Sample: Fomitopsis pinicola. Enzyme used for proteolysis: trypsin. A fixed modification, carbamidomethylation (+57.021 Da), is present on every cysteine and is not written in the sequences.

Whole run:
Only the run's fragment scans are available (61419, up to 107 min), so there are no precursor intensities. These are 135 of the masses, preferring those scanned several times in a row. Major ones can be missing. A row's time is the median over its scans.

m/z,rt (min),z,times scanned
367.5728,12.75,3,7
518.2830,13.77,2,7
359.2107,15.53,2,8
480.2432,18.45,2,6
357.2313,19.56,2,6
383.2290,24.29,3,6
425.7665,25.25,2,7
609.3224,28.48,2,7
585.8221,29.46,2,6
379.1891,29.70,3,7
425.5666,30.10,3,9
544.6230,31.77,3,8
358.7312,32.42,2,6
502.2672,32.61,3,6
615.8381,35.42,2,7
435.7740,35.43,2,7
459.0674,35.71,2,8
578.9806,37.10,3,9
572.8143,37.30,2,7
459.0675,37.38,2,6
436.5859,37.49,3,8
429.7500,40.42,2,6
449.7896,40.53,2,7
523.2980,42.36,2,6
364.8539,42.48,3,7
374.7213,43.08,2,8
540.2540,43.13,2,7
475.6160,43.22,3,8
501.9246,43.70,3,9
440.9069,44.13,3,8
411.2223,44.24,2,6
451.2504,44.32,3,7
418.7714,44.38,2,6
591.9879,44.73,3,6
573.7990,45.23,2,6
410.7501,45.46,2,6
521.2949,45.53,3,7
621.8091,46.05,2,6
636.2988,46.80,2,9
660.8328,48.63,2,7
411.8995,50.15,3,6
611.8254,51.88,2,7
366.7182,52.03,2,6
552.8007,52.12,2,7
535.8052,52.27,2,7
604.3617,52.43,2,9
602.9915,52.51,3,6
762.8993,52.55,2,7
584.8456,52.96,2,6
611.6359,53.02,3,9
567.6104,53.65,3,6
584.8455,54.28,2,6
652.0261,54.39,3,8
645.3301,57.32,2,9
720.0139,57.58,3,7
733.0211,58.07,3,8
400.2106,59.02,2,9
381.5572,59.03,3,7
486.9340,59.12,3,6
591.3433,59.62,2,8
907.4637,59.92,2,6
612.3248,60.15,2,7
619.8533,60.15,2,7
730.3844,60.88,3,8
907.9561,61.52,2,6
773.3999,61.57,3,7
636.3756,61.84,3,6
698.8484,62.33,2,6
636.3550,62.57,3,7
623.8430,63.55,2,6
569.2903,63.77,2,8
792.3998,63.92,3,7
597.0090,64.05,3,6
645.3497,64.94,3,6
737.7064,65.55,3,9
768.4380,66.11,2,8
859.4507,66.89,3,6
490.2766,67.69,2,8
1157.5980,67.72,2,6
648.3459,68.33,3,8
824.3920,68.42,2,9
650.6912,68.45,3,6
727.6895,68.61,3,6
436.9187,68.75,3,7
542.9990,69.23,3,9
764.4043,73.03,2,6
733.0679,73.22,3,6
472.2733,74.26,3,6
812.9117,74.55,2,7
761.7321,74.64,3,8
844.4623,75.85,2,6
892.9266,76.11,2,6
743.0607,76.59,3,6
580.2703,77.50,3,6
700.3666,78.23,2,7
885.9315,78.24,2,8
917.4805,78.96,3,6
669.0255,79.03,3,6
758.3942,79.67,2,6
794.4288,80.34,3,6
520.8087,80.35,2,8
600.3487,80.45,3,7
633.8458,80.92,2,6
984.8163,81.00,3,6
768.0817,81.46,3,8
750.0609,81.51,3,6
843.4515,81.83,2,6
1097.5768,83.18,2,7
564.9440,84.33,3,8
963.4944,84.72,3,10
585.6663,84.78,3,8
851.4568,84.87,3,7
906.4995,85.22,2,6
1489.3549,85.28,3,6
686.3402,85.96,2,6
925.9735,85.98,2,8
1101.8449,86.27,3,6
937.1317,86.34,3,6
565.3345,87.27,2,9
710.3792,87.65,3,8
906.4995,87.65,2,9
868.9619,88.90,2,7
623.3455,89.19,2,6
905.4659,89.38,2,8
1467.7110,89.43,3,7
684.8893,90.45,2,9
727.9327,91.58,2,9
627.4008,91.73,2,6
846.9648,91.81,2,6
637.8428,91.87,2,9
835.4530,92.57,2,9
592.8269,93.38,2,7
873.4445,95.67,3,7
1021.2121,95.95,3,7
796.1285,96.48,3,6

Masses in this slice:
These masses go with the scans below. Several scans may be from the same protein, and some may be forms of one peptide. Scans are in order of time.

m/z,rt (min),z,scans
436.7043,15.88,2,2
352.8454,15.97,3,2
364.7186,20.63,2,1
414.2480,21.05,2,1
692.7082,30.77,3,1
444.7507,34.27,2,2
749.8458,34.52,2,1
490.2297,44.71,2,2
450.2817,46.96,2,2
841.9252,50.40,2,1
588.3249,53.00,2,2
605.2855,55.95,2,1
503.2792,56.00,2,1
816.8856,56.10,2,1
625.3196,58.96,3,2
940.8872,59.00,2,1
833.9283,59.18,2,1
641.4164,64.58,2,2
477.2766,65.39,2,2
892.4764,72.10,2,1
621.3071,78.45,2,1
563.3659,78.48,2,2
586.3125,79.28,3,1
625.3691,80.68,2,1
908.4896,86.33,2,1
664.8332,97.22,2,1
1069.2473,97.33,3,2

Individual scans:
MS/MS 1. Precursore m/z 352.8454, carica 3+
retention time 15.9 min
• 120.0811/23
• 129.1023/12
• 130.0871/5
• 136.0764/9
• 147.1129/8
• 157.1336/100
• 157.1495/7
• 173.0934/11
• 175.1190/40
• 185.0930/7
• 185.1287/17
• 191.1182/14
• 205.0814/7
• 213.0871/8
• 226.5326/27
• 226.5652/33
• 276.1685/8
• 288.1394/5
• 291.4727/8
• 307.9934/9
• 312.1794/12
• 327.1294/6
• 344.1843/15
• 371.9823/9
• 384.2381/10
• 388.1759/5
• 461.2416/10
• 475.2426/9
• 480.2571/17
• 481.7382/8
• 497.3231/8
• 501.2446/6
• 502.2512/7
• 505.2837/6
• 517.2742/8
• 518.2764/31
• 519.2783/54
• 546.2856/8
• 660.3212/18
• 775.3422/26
Ion assignments:
  175.12 y(1)
  312.18 y(2)
  475.24 y(3)
  546.29 y(4)
  660.32 y(5)
  775.34 y(6)
  388.18 y(6)++
  291.47 y(7)+++
  185.13 b(2)
  157.13 a(2)
  327.13 int. PDN
  136.08 Imm-Y
Putative peptide: AIPDNAYHR 99%
Source protein: NAD-binding protein (FOMPIDRAFT_156769, S8FB58, Fomitopsis schrenkii)

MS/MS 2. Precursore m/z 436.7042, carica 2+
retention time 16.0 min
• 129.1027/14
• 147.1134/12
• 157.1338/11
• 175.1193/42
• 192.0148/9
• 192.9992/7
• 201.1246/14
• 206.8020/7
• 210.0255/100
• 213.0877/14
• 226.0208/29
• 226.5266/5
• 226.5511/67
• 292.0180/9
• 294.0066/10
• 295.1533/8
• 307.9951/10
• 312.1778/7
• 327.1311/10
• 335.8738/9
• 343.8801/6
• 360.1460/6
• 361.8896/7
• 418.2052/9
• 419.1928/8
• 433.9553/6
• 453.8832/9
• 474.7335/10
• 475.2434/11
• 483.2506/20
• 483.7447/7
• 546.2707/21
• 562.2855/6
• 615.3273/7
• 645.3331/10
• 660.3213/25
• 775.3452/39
Compared with scan 1, this peptide measures about 184.12 Da lighter. Shared peaks include scan 1's y(1), y(2), y(3), y(5) and y(6).
Ion assignments:
  175.12 y(1)
  312.18 y(2)
  475.24 y(3)
  546.27 y(4)
  660.32 y(5)
  775.35 y(6)
  213.09 b(2)
  327.13 b(3)
  295.15 y(2)-NH3
Putative peptide: PDNAYHR 99%
Source protein: NAD-binding protein (FOMPIDRAFT_156769, S8FB58, Fomitopsis schrenkii)

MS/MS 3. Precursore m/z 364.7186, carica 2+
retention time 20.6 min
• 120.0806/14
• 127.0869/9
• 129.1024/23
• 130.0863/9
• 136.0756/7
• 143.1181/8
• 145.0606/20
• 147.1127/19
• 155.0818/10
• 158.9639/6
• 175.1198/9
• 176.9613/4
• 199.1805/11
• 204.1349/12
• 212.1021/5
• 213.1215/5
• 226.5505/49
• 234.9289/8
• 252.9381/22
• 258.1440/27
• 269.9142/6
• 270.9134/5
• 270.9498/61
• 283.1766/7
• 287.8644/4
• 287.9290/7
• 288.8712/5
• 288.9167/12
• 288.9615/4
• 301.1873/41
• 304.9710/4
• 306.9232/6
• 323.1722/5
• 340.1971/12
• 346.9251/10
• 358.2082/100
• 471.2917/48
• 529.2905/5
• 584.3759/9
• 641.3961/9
Ion assignments:
  147.11 y(1)
  204.13 y(2)
  301.19 y(3)
  358.21 y(4)
  471.29 y(5)
  584.38 y(6)
  641.40 y(7)
  145.06 b(2)
  258.14 b(3)
  129.10 y(1)-H2O
  130.09 y(1)-NH3
  283.18 y(3)-H2O
  340.20 y(4)-H2O
  127.09 int. GP-CO
  155.08 int. GP
  212.10 int. GPG
Putative peptide: SGLIGPGK 99%
Source protein: NAD-binding protein (FOMPIDRAFT_156769, S8FB58, Fomitopsis schrenkii)

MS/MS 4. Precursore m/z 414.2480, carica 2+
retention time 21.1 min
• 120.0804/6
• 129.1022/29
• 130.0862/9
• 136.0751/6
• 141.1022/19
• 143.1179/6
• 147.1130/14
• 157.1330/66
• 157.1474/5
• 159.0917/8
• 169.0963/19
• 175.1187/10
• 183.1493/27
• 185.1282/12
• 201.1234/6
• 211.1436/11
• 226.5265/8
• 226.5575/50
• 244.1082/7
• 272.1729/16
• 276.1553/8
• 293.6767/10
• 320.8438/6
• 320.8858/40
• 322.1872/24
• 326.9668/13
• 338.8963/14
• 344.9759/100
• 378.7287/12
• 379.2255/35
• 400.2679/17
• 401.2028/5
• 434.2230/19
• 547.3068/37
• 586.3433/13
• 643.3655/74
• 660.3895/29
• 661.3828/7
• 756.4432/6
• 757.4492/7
Ion assignments:
  175.12 y(1)
  272.17 y(2)
  400.27 y(3)
  586.34 y(4)
  293.68 y(4)++
  643.37 y(5)
  322.19 y(5)++
  756.44 y(6)
  378.73 y(6)++
  185.13 b(2)
  157.13 a(2)
  159.09 Imm-W
Putative peptide: ALGWKPR 99%
Source protein: NAD-binding protein (FOMPIDRAFT_156769, S8FB58, Fomitopsis schrenkii)

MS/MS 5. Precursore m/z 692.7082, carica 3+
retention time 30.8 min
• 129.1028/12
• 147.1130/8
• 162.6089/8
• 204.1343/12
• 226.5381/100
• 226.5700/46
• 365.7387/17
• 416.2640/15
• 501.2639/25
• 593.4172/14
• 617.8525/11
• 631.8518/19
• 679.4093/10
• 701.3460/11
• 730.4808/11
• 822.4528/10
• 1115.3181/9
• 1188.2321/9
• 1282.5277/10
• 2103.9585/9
Ion assignments:
  147.11 y(1)
  204.13 y(2)
  501.26 y(5)
  701.35 y(7)
  593.42 b(5)
  730.48 b(6)
  365.74 b(6)++
  416.26 b(7)++
  631.85 b(12)++
  129.10 y(1)-H2O
Putative peptide: RPILIHTSGTGEIAEPAEGK 90%
Source protein: NAD-binding protein (FOMPIDRAFT_156769, S8FB58, Fomitopsis schrenkii)

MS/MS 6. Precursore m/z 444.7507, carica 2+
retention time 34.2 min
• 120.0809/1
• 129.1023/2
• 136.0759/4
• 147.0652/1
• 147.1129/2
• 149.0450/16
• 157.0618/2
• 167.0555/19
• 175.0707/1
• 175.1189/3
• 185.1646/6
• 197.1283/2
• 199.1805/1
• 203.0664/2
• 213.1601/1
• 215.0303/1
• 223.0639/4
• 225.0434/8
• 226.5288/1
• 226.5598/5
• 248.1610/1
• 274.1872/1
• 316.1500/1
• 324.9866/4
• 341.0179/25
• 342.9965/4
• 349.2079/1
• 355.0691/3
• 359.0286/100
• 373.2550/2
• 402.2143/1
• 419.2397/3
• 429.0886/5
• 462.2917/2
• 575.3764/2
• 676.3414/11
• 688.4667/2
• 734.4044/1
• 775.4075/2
Ion assignments:
  175.12 y(1)
  419.24 y(3)
  676.34 y(6)
  775.41 y(7)
  213.16 b(2)
  402.21 y(3)-NH3
  185.16 a(2)
  120.08 Imm-F
Putative peptide: IVGAEPFR 90%
Source protein: Threonine dehydratase (FOMPIDRAFT_1113583, S8EK27, Fomitopsis schrenkii)

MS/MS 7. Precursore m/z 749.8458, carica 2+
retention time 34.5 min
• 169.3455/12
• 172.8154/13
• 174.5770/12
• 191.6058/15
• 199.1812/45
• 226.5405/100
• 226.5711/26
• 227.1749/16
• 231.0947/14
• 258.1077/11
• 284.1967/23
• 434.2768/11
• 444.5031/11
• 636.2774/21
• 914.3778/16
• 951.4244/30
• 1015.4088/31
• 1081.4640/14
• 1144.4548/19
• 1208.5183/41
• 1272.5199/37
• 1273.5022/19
Ion assignments:
  636.28 y(6)
  1015.41 y(9)
  1144.45 y(10)
  1272.52 y(12)
  227.17 b(2)
  284.20 b(3)
  1208.52 y(12)-CH4SO
  199.18 a(2)
  258.11 int. GAE
Putative peptide: IIGAETYDGDAM(+15.99)AR 90%
Source protein: Threonine dehydratase (FOMPIDRAFT_1113583, S8EK27, Fomitopsis schrenkii)

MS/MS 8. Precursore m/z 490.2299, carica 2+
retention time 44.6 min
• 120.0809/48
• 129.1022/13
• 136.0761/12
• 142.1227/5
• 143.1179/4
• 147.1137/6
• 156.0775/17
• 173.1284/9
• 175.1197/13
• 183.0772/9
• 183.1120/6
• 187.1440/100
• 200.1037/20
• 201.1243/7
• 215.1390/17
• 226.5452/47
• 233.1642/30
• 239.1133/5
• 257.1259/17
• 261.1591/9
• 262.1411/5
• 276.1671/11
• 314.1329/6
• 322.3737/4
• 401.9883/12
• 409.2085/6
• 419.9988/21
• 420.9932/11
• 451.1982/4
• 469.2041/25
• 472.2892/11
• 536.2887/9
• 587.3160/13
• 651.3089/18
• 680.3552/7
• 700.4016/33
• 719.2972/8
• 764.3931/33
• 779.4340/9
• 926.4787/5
Ion assignments: no assignments
Putative peptide: unassigned

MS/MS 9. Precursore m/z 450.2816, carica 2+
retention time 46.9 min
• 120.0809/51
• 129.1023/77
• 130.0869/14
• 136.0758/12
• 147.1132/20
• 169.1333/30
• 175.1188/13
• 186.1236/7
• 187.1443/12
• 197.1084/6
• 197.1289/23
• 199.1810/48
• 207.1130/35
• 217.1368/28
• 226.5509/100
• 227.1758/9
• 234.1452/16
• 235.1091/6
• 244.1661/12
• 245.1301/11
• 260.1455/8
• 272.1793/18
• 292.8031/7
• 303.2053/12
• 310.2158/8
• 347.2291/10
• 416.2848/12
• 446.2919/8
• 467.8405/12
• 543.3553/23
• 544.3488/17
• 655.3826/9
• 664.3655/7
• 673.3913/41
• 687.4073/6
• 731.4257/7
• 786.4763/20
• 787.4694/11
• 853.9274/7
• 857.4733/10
Ion assignments:
  147.11 y(1)
  303.21 y(3)
  416.28 y(4)
  544.35 y(5)
  673.39 y(6)
  786.48 y(7)
  227.18 b(2)
  129.10 y(1)-H2O
  130.09 y(1)-NH3
  655.38 y(6)-H2O
  199.18 a(2)
Putative peptide: LLEQLGVK 95% or LIEQLGVK 5%
Source protein: NAD-binding protein (FOMPIDRAFT_156769, S8FB58, Fomitopsis schrenkii)

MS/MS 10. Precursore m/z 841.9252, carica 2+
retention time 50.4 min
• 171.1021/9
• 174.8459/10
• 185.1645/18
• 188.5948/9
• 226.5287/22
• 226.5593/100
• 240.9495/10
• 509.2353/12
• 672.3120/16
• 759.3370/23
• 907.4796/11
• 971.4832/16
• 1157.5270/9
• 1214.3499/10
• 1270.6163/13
Ion assignments:
  509.24 y(5)
  672.31 y(6)
  759.34 y(7)
  971.48 y(9)
  907.48 b(9)-NH3
  185.16 a(2)
Putative peptide: VLGQDAQLVSYGAM(+15.99)SK 90%
Source protein: enoyl-[acyl-carrier-protein] reductase (FOMPIDRAFT_162875, S8F705, Fomitopsis schrenkii)

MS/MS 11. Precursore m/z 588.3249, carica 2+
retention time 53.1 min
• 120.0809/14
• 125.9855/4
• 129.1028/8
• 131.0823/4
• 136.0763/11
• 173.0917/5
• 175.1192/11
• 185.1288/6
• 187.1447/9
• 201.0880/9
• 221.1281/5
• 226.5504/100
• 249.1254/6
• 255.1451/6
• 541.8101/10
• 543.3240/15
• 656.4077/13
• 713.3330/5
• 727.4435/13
Ion assignments:
  175.12 y(1)
  543.32 y(5)
  656.41 y(6)
  727.44 y(7)
  201.09 b(2)
  173.09 a(2)
  120.08 Imm-F
Putative peptide: AETFAITAPVR 99%
Source protein: NAD-binding protein (FOMPIDRAFT_156769, S8FB58, Fomitopsis schrenkii)

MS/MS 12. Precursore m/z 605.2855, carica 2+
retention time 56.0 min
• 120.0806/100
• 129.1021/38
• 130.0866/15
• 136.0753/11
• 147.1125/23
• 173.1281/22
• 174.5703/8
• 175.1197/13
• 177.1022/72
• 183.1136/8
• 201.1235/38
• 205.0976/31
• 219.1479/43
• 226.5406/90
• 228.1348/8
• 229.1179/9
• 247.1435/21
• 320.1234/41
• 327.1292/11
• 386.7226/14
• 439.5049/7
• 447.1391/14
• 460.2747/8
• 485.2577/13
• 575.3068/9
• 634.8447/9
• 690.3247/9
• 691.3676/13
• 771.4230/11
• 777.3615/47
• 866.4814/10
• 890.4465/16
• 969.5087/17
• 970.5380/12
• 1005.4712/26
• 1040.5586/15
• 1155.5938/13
Ion assignments:
  147.11 y(1)
  460.27 y(4)
  575.31 y(5)
  690.32 y(6)
  777.36 y(7)
  890.45 y(8)
  1005.47 y(9)
  205.10 b(2)
  320.12 b(3)
  129.10 y(1)-H2O
  130.09 y(1)-NH3
  201.12 y(2)-NH3
  177.10 a(2)
  229.12 int. DI
  120.08 Imm-F
Putative peptide: GFDISDDELAK 99%
Source protein: Threonine dehydratase (FOMPIDRAFT_1113583, S8EK27, Fomitopsis schrenkii)

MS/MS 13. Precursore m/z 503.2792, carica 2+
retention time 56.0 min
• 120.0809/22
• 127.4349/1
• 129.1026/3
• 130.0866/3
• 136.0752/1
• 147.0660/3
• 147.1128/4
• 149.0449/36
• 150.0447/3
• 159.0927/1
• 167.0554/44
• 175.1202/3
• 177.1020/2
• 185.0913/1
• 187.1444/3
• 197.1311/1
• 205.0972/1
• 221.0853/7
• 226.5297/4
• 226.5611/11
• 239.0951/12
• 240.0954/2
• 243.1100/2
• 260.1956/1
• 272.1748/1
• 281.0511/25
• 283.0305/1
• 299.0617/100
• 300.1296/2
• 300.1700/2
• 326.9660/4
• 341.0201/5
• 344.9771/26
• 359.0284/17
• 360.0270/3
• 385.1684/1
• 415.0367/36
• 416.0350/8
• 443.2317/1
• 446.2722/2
Ion assignments:
  147.11 y(1)
  260.20 y(2)
  446.27 y(3)
  205.10 b(2)
  129.10 y(1)-H2O
  130.09 y(1)-NH3
  177.10 a(2)
  120.08 Imm-F
  159.09 Imm-W
Putative peptide: FGNQIWLK 45%
Source protein: Threonine dehydratase (FOMPIDRAFT_1113583, S8EK27, Fomitopsis schrenkii), if the peptide is right

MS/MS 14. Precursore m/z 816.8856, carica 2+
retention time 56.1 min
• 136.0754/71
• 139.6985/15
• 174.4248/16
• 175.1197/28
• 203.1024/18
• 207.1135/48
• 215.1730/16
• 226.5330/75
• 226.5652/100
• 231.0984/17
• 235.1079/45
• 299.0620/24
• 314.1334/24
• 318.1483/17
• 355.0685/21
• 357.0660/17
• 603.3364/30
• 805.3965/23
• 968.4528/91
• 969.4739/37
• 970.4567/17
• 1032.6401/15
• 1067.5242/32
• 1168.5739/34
Ion assignments:
  603.34 y(5)
  805.40 y(7)
  968.45 y(8)
  1067.52 y(9)
  1168.57 y(10)
  235.11 b(2)
  318.15 b(3)-H2O
  207.11 a(2)
  203.10 int. TE-CO
  231.10 int. TE
  136.08 Imm-Y
Putative peptide: YATETVYSDLDVEK 90%
Source protein: NAD-binding protein (FOMPIDRAFT_156769, S8FB58, Fomitopsis schrenkii)

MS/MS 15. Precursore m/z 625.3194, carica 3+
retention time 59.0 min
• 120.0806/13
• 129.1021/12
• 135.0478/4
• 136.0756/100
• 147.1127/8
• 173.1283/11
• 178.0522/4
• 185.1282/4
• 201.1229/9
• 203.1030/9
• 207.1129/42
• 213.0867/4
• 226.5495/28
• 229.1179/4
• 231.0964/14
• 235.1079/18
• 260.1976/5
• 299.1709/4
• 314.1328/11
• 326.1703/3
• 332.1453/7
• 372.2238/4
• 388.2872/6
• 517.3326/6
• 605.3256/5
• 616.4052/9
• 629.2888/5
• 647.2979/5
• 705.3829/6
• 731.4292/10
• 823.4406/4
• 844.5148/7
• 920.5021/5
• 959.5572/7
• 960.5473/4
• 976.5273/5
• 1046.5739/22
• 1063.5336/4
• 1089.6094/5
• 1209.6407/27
Against scan 14, the neutral mass is about 241.18 Da heavier. The peaks in common include scan 14's b(2). Moved by the same mass: that scan's y(5) to 844.51 (y(7) here), y(7) to 1046.57 (y(9) here), y(8) to 1209.64 (y(10) here).
Ion assignments:
  147.11 y(1)
  260.20 y(2)
  388.29 y(3)
  517.33 y(4)
  616.41 y(5)
  731.43 y(6)
  844.51 y(7)
  959.56 y(8)
  1046.57 y(9)
  1209.64 y(10)
  605.33 y(10)++
  705.38 y(12)++
  235.11 b(2)
  129.10 y(1)-H2O
  647.30 b(6)-H2O
  207.11 a(2)
  173.13 int. TV-CO
  201.12 int. TV
  203.10 int. TE-CO
  213.09 int. TE-H2O
  229.12 int. DL
  231.10 int. TE
  314.13 int. TET-H2O
  332.15 int. TET
  136.08 Imm-Y
Putative peptide: YATETVYSDLDVEKLK 99%
Source protein: NAD-binding protein (FOMPIDRAFT_156769, S8FB58, Fomitopsis schrenkii)

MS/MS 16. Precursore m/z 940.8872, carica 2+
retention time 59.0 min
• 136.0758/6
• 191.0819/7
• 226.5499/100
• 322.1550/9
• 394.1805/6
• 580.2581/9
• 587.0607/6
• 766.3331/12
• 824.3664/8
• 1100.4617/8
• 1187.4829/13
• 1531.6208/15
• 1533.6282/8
Ion assignments:
  580.26 y(5)
  766.33 y(6)
  1100.46 y(9)
  1187.48 y(10)
  1531.62 y(14)
  322.16 a(2)
  136.08 Imm-Y
Putative peptide: YWGSEASGNYWGSTCR 90%
Source protein: NAD-binding protein (FOMPIDRAFT_156769, S8FB58, Fomitopsis schrenkii)

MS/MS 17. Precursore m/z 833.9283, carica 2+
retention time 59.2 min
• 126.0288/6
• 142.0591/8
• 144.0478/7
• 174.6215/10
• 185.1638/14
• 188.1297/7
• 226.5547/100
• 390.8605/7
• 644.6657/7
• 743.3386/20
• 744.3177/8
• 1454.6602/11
Ion assignments:
  743.34 y(7)
  185.16 a(2)
Putative peptide: VLGQDAQLVSYGAMSK 60%
Source protein: enoyl-[acyl-carrier-protein] reductase (FOMPIDRAFT_162875, S8F705, Fomitopsis schrenkii), if the peptide is right

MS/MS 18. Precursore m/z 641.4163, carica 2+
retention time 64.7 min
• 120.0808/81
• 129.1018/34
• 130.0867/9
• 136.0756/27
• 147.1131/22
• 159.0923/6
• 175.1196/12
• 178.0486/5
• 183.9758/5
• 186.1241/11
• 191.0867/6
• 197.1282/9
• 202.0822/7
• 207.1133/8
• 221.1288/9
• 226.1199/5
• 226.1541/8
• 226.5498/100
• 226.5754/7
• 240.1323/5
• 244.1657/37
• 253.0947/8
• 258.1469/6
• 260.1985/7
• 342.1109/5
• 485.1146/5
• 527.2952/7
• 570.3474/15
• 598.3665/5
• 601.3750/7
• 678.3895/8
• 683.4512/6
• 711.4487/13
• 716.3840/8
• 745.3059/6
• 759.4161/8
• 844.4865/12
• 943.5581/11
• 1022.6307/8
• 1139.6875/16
Ion assignments:
  147.11 y(1)
  260.20 y(2)
  598.37 b(5)
  711.45 b(6)
  1022.63 b(9)
  129.10 y(1)-H2O
  130.09 y(1)-NH3
  683.45 a(6)
Putative peptide: RISIQIPTIIK 90%
Source protein: NAD-binding protein (FOMPIDRAFT_156769, S8FB58, Fomitopsis schrenkii)

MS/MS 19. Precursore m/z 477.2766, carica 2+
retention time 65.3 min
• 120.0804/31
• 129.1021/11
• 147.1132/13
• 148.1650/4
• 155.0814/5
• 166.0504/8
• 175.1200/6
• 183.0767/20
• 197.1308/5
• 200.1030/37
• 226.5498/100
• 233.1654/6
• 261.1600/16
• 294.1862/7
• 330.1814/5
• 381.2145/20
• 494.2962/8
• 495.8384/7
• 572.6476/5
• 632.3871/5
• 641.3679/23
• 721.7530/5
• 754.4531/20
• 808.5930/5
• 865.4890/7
Ion assignments:
  147.11 y(1)
  381.21 y(3)
  494.30 y(4)
  641.37 y(5)
  754.45 y(6)
  200.10 b(2)
  129.10 y(1)-H2O
  865.49 y(7)-NH3
  183.08 b(2)-NH3
  233.17 int. IF-CO
  261.16 int. IF
  120.08 Imm-F
Putative peptide: AQIFLSFK 99%
Source protein: Threonine dehydratase (FOMPIDRAFT_1113583, S8EK27, Fomitopsis schrenkii)

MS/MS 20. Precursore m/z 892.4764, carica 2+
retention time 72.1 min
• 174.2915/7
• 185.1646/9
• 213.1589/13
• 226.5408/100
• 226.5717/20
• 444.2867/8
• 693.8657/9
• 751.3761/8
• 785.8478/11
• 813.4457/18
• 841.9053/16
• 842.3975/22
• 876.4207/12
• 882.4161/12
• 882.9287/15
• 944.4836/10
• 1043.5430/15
Ion assignments:
  444.29 y(4)
  813.45 y(8)
  944.48 y(9)
  1043.54 y(10)
Putative peptide: LGVPCTIVMPNGTPSIK 90%
Source protein: Threonine dehydratase (FOMPIDRAFT_1113583, S8EK27, Fomitopsis schrenkii)

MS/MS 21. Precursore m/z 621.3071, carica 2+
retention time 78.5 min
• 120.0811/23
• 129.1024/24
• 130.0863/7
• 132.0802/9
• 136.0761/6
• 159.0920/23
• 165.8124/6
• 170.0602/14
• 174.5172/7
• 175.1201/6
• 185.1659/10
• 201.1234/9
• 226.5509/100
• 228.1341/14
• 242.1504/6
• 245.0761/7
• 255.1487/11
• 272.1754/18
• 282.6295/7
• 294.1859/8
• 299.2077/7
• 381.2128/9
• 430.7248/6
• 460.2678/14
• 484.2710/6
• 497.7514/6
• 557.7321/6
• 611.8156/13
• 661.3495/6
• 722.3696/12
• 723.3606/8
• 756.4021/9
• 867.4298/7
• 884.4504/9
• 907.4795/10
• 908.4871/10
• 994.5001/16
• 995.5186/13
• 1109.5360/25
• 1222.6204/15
Ion assignments:
  381.21 y(3)
  884.45 y(7)
  245.08 b(2)
  129.10 y(1)-H2O
  130.09 y(1)-NH3
  867.43 y(7)-NH3
  120.08 Imm-F
Putative peptide: EDLQEVFSFK 99%
Source protein: Threonine dehydratase (FOMPIDRAFT_1113583, S8EK27, Fomitopsis schrenkii)

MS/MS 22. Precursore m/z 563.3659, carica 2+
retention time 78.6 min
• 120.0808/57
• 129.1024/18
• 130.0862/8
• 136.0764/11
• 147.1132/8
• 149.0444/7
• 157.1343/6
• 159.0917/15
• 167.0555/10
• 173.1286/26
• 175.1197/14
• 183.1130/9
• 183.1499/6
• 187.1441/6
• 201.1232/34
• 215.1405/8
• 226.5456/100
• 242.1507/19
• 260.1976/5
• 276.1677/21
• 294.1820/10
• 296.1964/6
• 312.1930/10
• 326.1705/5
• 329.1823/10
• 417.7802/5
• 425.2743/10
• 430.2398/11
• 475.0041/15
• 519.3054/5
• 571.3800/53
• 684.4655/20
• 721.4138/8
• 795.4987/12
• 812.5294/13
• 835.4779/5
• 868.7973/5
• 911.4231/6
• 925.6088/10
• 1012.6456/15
Ion assignments:
  147.11 y(1)
  260.20 y(2)
  571.38 y(5)
  684.47 y(6)
  812.53 y(7)
  925.61 y(8)
  1012.65 y(9)
  201.12 b(2)
  129.10 y(1)-H2O
  130.09 y(1)-NH3
  795.50 y(7)-NH3
  183.11 b(2)-H2O
  296.20 b(3)-H2O
  173.13 a(2)
  294.18 int. IPT-H2O
  312.19 int. IPT
  329.18 int. SIQ
  425.27 int. IPTI
Putative peptide: ISIQIPTIIK 99%
Source protein: NAD-binding protein (FOMPIDRAFT_156769, S8FB58, Fomitopsis schrenkii)

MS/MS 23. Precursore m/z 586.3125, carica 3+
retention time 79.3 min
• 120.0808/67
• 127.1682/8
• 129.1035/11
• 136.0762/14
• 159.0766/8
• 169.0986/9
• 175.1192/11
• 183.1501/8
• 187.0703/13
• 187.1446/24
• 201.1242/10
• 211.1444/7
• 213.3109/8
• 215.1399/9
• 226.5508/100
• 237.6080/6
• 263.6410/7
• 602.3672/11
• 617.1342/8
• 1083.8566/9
Ion assignments: no assignments
Putative peptide: unassigned

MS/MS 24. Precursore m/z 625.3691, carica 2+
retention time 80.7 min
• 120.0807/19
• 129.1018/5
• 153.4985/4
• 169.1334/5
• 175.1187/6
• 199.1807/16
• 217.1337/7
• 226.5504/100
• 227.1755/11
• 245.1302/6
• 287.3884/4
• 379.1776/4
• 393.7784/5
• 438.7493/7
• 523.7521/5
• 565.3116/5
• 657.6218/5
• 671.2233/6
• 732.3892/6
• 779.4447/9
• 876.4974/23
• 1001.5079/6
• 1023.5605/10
Ion assignments:
  175.12 y(1)
  565.31 y(4)
  779.44 y(6)
  876.50 y(7)
  438.75 y(7)++
  1023.56 y(8)
  227.18 b(2)
  199.18 a(2)
  120.08 Imm-F
Putative peptide: ILFPTLQYVR 99%
Source protein: Phospholipase D/nuclease (DAEQUDRAFT_692263, A0A165PT47, Daedalea quercina)

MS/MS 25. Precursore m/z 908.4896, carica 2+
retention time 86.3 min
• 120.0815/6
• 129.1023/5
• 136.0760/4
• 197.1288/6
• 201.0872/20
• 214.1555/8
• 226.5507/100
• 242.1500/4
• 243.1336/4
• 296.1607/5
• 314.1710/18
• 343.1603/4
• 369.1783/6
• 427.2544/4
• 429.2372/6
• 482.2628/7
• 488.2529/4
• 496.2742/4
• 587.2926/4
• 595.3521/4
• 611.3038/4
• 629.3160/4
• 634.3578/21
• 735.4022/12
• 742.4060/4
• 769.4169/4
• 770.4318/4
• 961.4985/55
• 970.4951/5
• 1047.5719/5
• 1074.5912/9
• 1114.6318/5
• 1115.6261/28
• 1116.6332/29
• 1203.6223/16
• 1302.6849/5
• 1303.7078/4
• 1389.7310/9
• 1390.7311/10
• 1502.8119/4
Ion assignments:
  634.36 y(6)
  735.40 y(7)
  961.50 y(9)
  1074.59 y(10)
  1203.62 y(11)
  1302.68 y(12)
  1389.73 y(13)
  1502.81 y(14)
  201.09 b(2)
  314.17 b(3)
  427.25 b(4)
  742.41 b(7)
  129.10 y(1)-H2O
  296.16 b(3)-H2O
  496.27 b(5)-H2O
  595.35 b(6)-H2O
  243.13 int. EI
  343.16 int. TPGS
  429.24 int. LSVE
  488.25 int. PGSFV
  120.08 Imm-F
  1390.73 y(13) isotope
Putative peptide: EALLSVEIPETPGSFVK 99%
Source protein: Threonine dehydratase (FOMPIDRAFT_1113583, S8EK27, Fomitopsis schrenkii)

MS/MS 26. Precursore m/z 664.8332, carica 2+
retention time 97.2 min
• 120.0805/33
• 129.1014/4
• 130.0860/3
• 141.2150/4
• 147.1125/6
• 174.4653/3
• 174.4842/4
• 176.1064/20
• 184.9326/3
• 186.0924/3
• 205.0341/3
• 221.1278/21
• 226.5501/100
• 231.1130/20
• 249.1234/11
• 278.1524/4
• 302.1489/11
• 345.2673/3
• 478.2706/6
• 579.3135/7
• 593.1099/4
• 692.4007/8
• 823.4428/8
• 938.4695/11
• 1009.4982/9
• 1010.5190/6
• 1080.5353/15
Ion assignments:
  147.11 y(1)
  278.15 y(2)
  478.27 y(4)
  579.31 y(5)
  692.40 y(6)
  823.44 y(7)
  938.47 y(8)
  1009.50 y(9)
  1080.54 y(10)
  249.12 b(2)
  129.10 y(1)-H2O
  130.09 y(1)-NH3
  231.11 b(2)-H2O
  302.15 b(3)-H2O
  221.13 a(2)
  120.08 Imm-F
Putative peptide: FTAADMLTSLMK 99%
Source protein: NAD-binding protein (FOMPIDRAFT_156769, S8FB58, Fomitopsis schrenkii)

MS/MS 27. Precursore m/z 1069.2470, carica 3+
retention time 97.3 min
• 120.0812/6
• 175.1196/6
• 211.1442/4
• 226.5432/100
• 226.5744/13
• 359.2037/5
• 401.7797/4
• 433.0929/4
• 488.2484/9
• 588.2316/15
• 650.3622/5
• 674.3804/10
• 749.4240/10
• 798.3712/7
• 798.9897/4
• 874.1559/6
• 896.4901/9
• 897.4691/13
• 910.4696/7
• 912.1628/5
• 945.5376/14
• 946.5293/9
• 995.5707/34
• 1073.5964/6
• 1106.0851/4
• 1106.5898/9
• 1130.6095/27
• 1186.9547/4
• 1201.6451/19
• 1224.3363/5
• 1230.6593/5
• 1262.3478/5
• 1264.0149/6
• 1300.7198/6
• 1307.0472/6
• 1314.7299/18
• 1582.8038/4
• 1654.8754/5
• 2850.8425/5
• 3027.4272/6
Ion assignments:
  175.12 y(1)
  674.38 y(6)
  945.54 y(9)
  1073.60 y(10)
  1130.61 y(11)
  1201.65 y(12)
  1314.73 y(13)
  1106.09 y(21)++
  650.36 b(7)
  749.42 b(8)
  896.49 b(9)
  995.57 b(10)
  1582.80 b(15)
  588.23 int. PPYDD
  120.08 Imm-F
  1106.59 y(21)++ isotope
Putative peptide: LASAHGLVFVPPYDDPLVIAGQGTIGSEIIR 90%
Source protein: Threonine dehydratase (FOMPIDRAFT_1113583, S8EK27, Fomitopsis schrenkii)

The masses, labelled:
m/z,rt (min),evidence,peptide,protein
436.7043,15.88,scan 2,PDNAYHR,NAD-binding protein (S8FB58)
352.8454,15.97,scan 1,AIPDNAYHR,NAD-binding protein (S8FB58)
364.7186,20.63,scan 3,SGLIGPGK,NAD-binding protein (S8FB58)
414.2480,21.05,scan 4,ALGWKPR,NAD-binding protein (S8FB58)
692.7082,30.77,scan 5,RPILIHTSGTGEIAEPAEGK,NAD-binding protein (S8FB58)
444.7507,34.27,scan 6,IVGAEPFR,Threonine dehydratase (S8EK27)
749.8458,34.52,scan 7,IIGAETYDGDAM(+15.99)AR,Threonine dehydratase (S8EK27)
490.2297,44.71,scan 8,unassigned,-
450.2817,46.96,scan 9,LLEQLGVK,NAD-binding protein (S8FB58)
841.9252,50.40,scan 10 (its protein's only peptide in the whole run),VLGQDAQLVSYGAM(+15.99)SK,enoyl-[acyl-carrier-protein] reductase (S8F705) (rests on one peptide)
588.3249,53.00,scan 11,AETFAITAPVR,NAD-binding protein (S8FB58)
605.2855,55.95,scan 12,GFDISDDELAK,Threonine dehydratase (S8EK27)
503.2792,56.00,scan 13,FGNQIWLK (only a guess),"Threonine dehydratase (S8EK27), if the peptide is right"
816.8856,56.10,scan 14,YATETVYSDLDVEK,NAD-binding protein (S8FB58)
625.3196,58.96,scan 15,YATETVYSDLDVEKLK,NAD-binding protein (S8FB58)
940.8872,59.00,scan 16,YWGSEASGNYWGSTCR,NAD-binding protein (S8FB58)
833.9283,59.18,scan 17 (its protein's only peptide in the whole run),VLGQDAQLVSYGAMSK (uncertain),"enoyl-[acyl-carrier-protein] reductase (S8F705), if the peptide is right (rests on one peptide)"
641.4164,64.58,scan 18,RISIQIPTIIK,NAD-binding protein (S8FB58)
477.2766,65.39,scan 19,AQIFLSFK,Threonine dehydratase (S8EK27)
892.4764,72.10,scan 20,LGVPCTIVMPNGTPSIK,Threonine dehydratase (S8EK27)
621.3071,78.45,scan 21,EDLQEVFSFK,Threonine dehydratase (S8EK27)
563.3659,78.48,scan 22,ISIQIPTIIK,NAD-binding protein (S8FB58)
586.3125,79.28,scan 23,unassigned,-
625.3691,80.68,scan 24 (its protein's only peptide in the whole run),ILFPTLQYVR,Phospholipase D/nuclease (A0A165PT47) (rests on one peptide)
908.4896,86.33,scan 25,EALLSVEIPETPGSFVK,Threonine dehydratase (S8EK27)
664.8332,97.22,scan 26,FTAADMLTSLMK,NAD-binding protein (S8FB58)
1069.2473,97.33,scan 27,LASAHGLVFVPPYDDPLVIAGQGTIGSEIIR,Threonine dehydratase (S8EK27)

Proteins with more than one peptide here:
- Scans 1, 2, 3, 4, 5, 9, 11, 14, 15, 16, 18, 22 and 26: 13 peptides of NAD-binding protein (FOMPIDRAFT_156769, S8FB58, Fomitopsis schrenkii). These scans cover residues 30-40, 47-54, 105-149, 190-200, 208-215, 294-309 and 317-335 of its 370 residues.
- Scans 6, 7, 12, 19, 20, 21, 25 and 27: 8 peptides of Threonine dehydratase (FOMPIDRAFT_1113583, S8EK27, Fomitopsis schrenkii). These scans cover residues 76-85, 124-140, 168-198, 236-249, 273-280, 367-383, 406-413 and 437-447 of its 545 residues. Scan 13 may belong here too.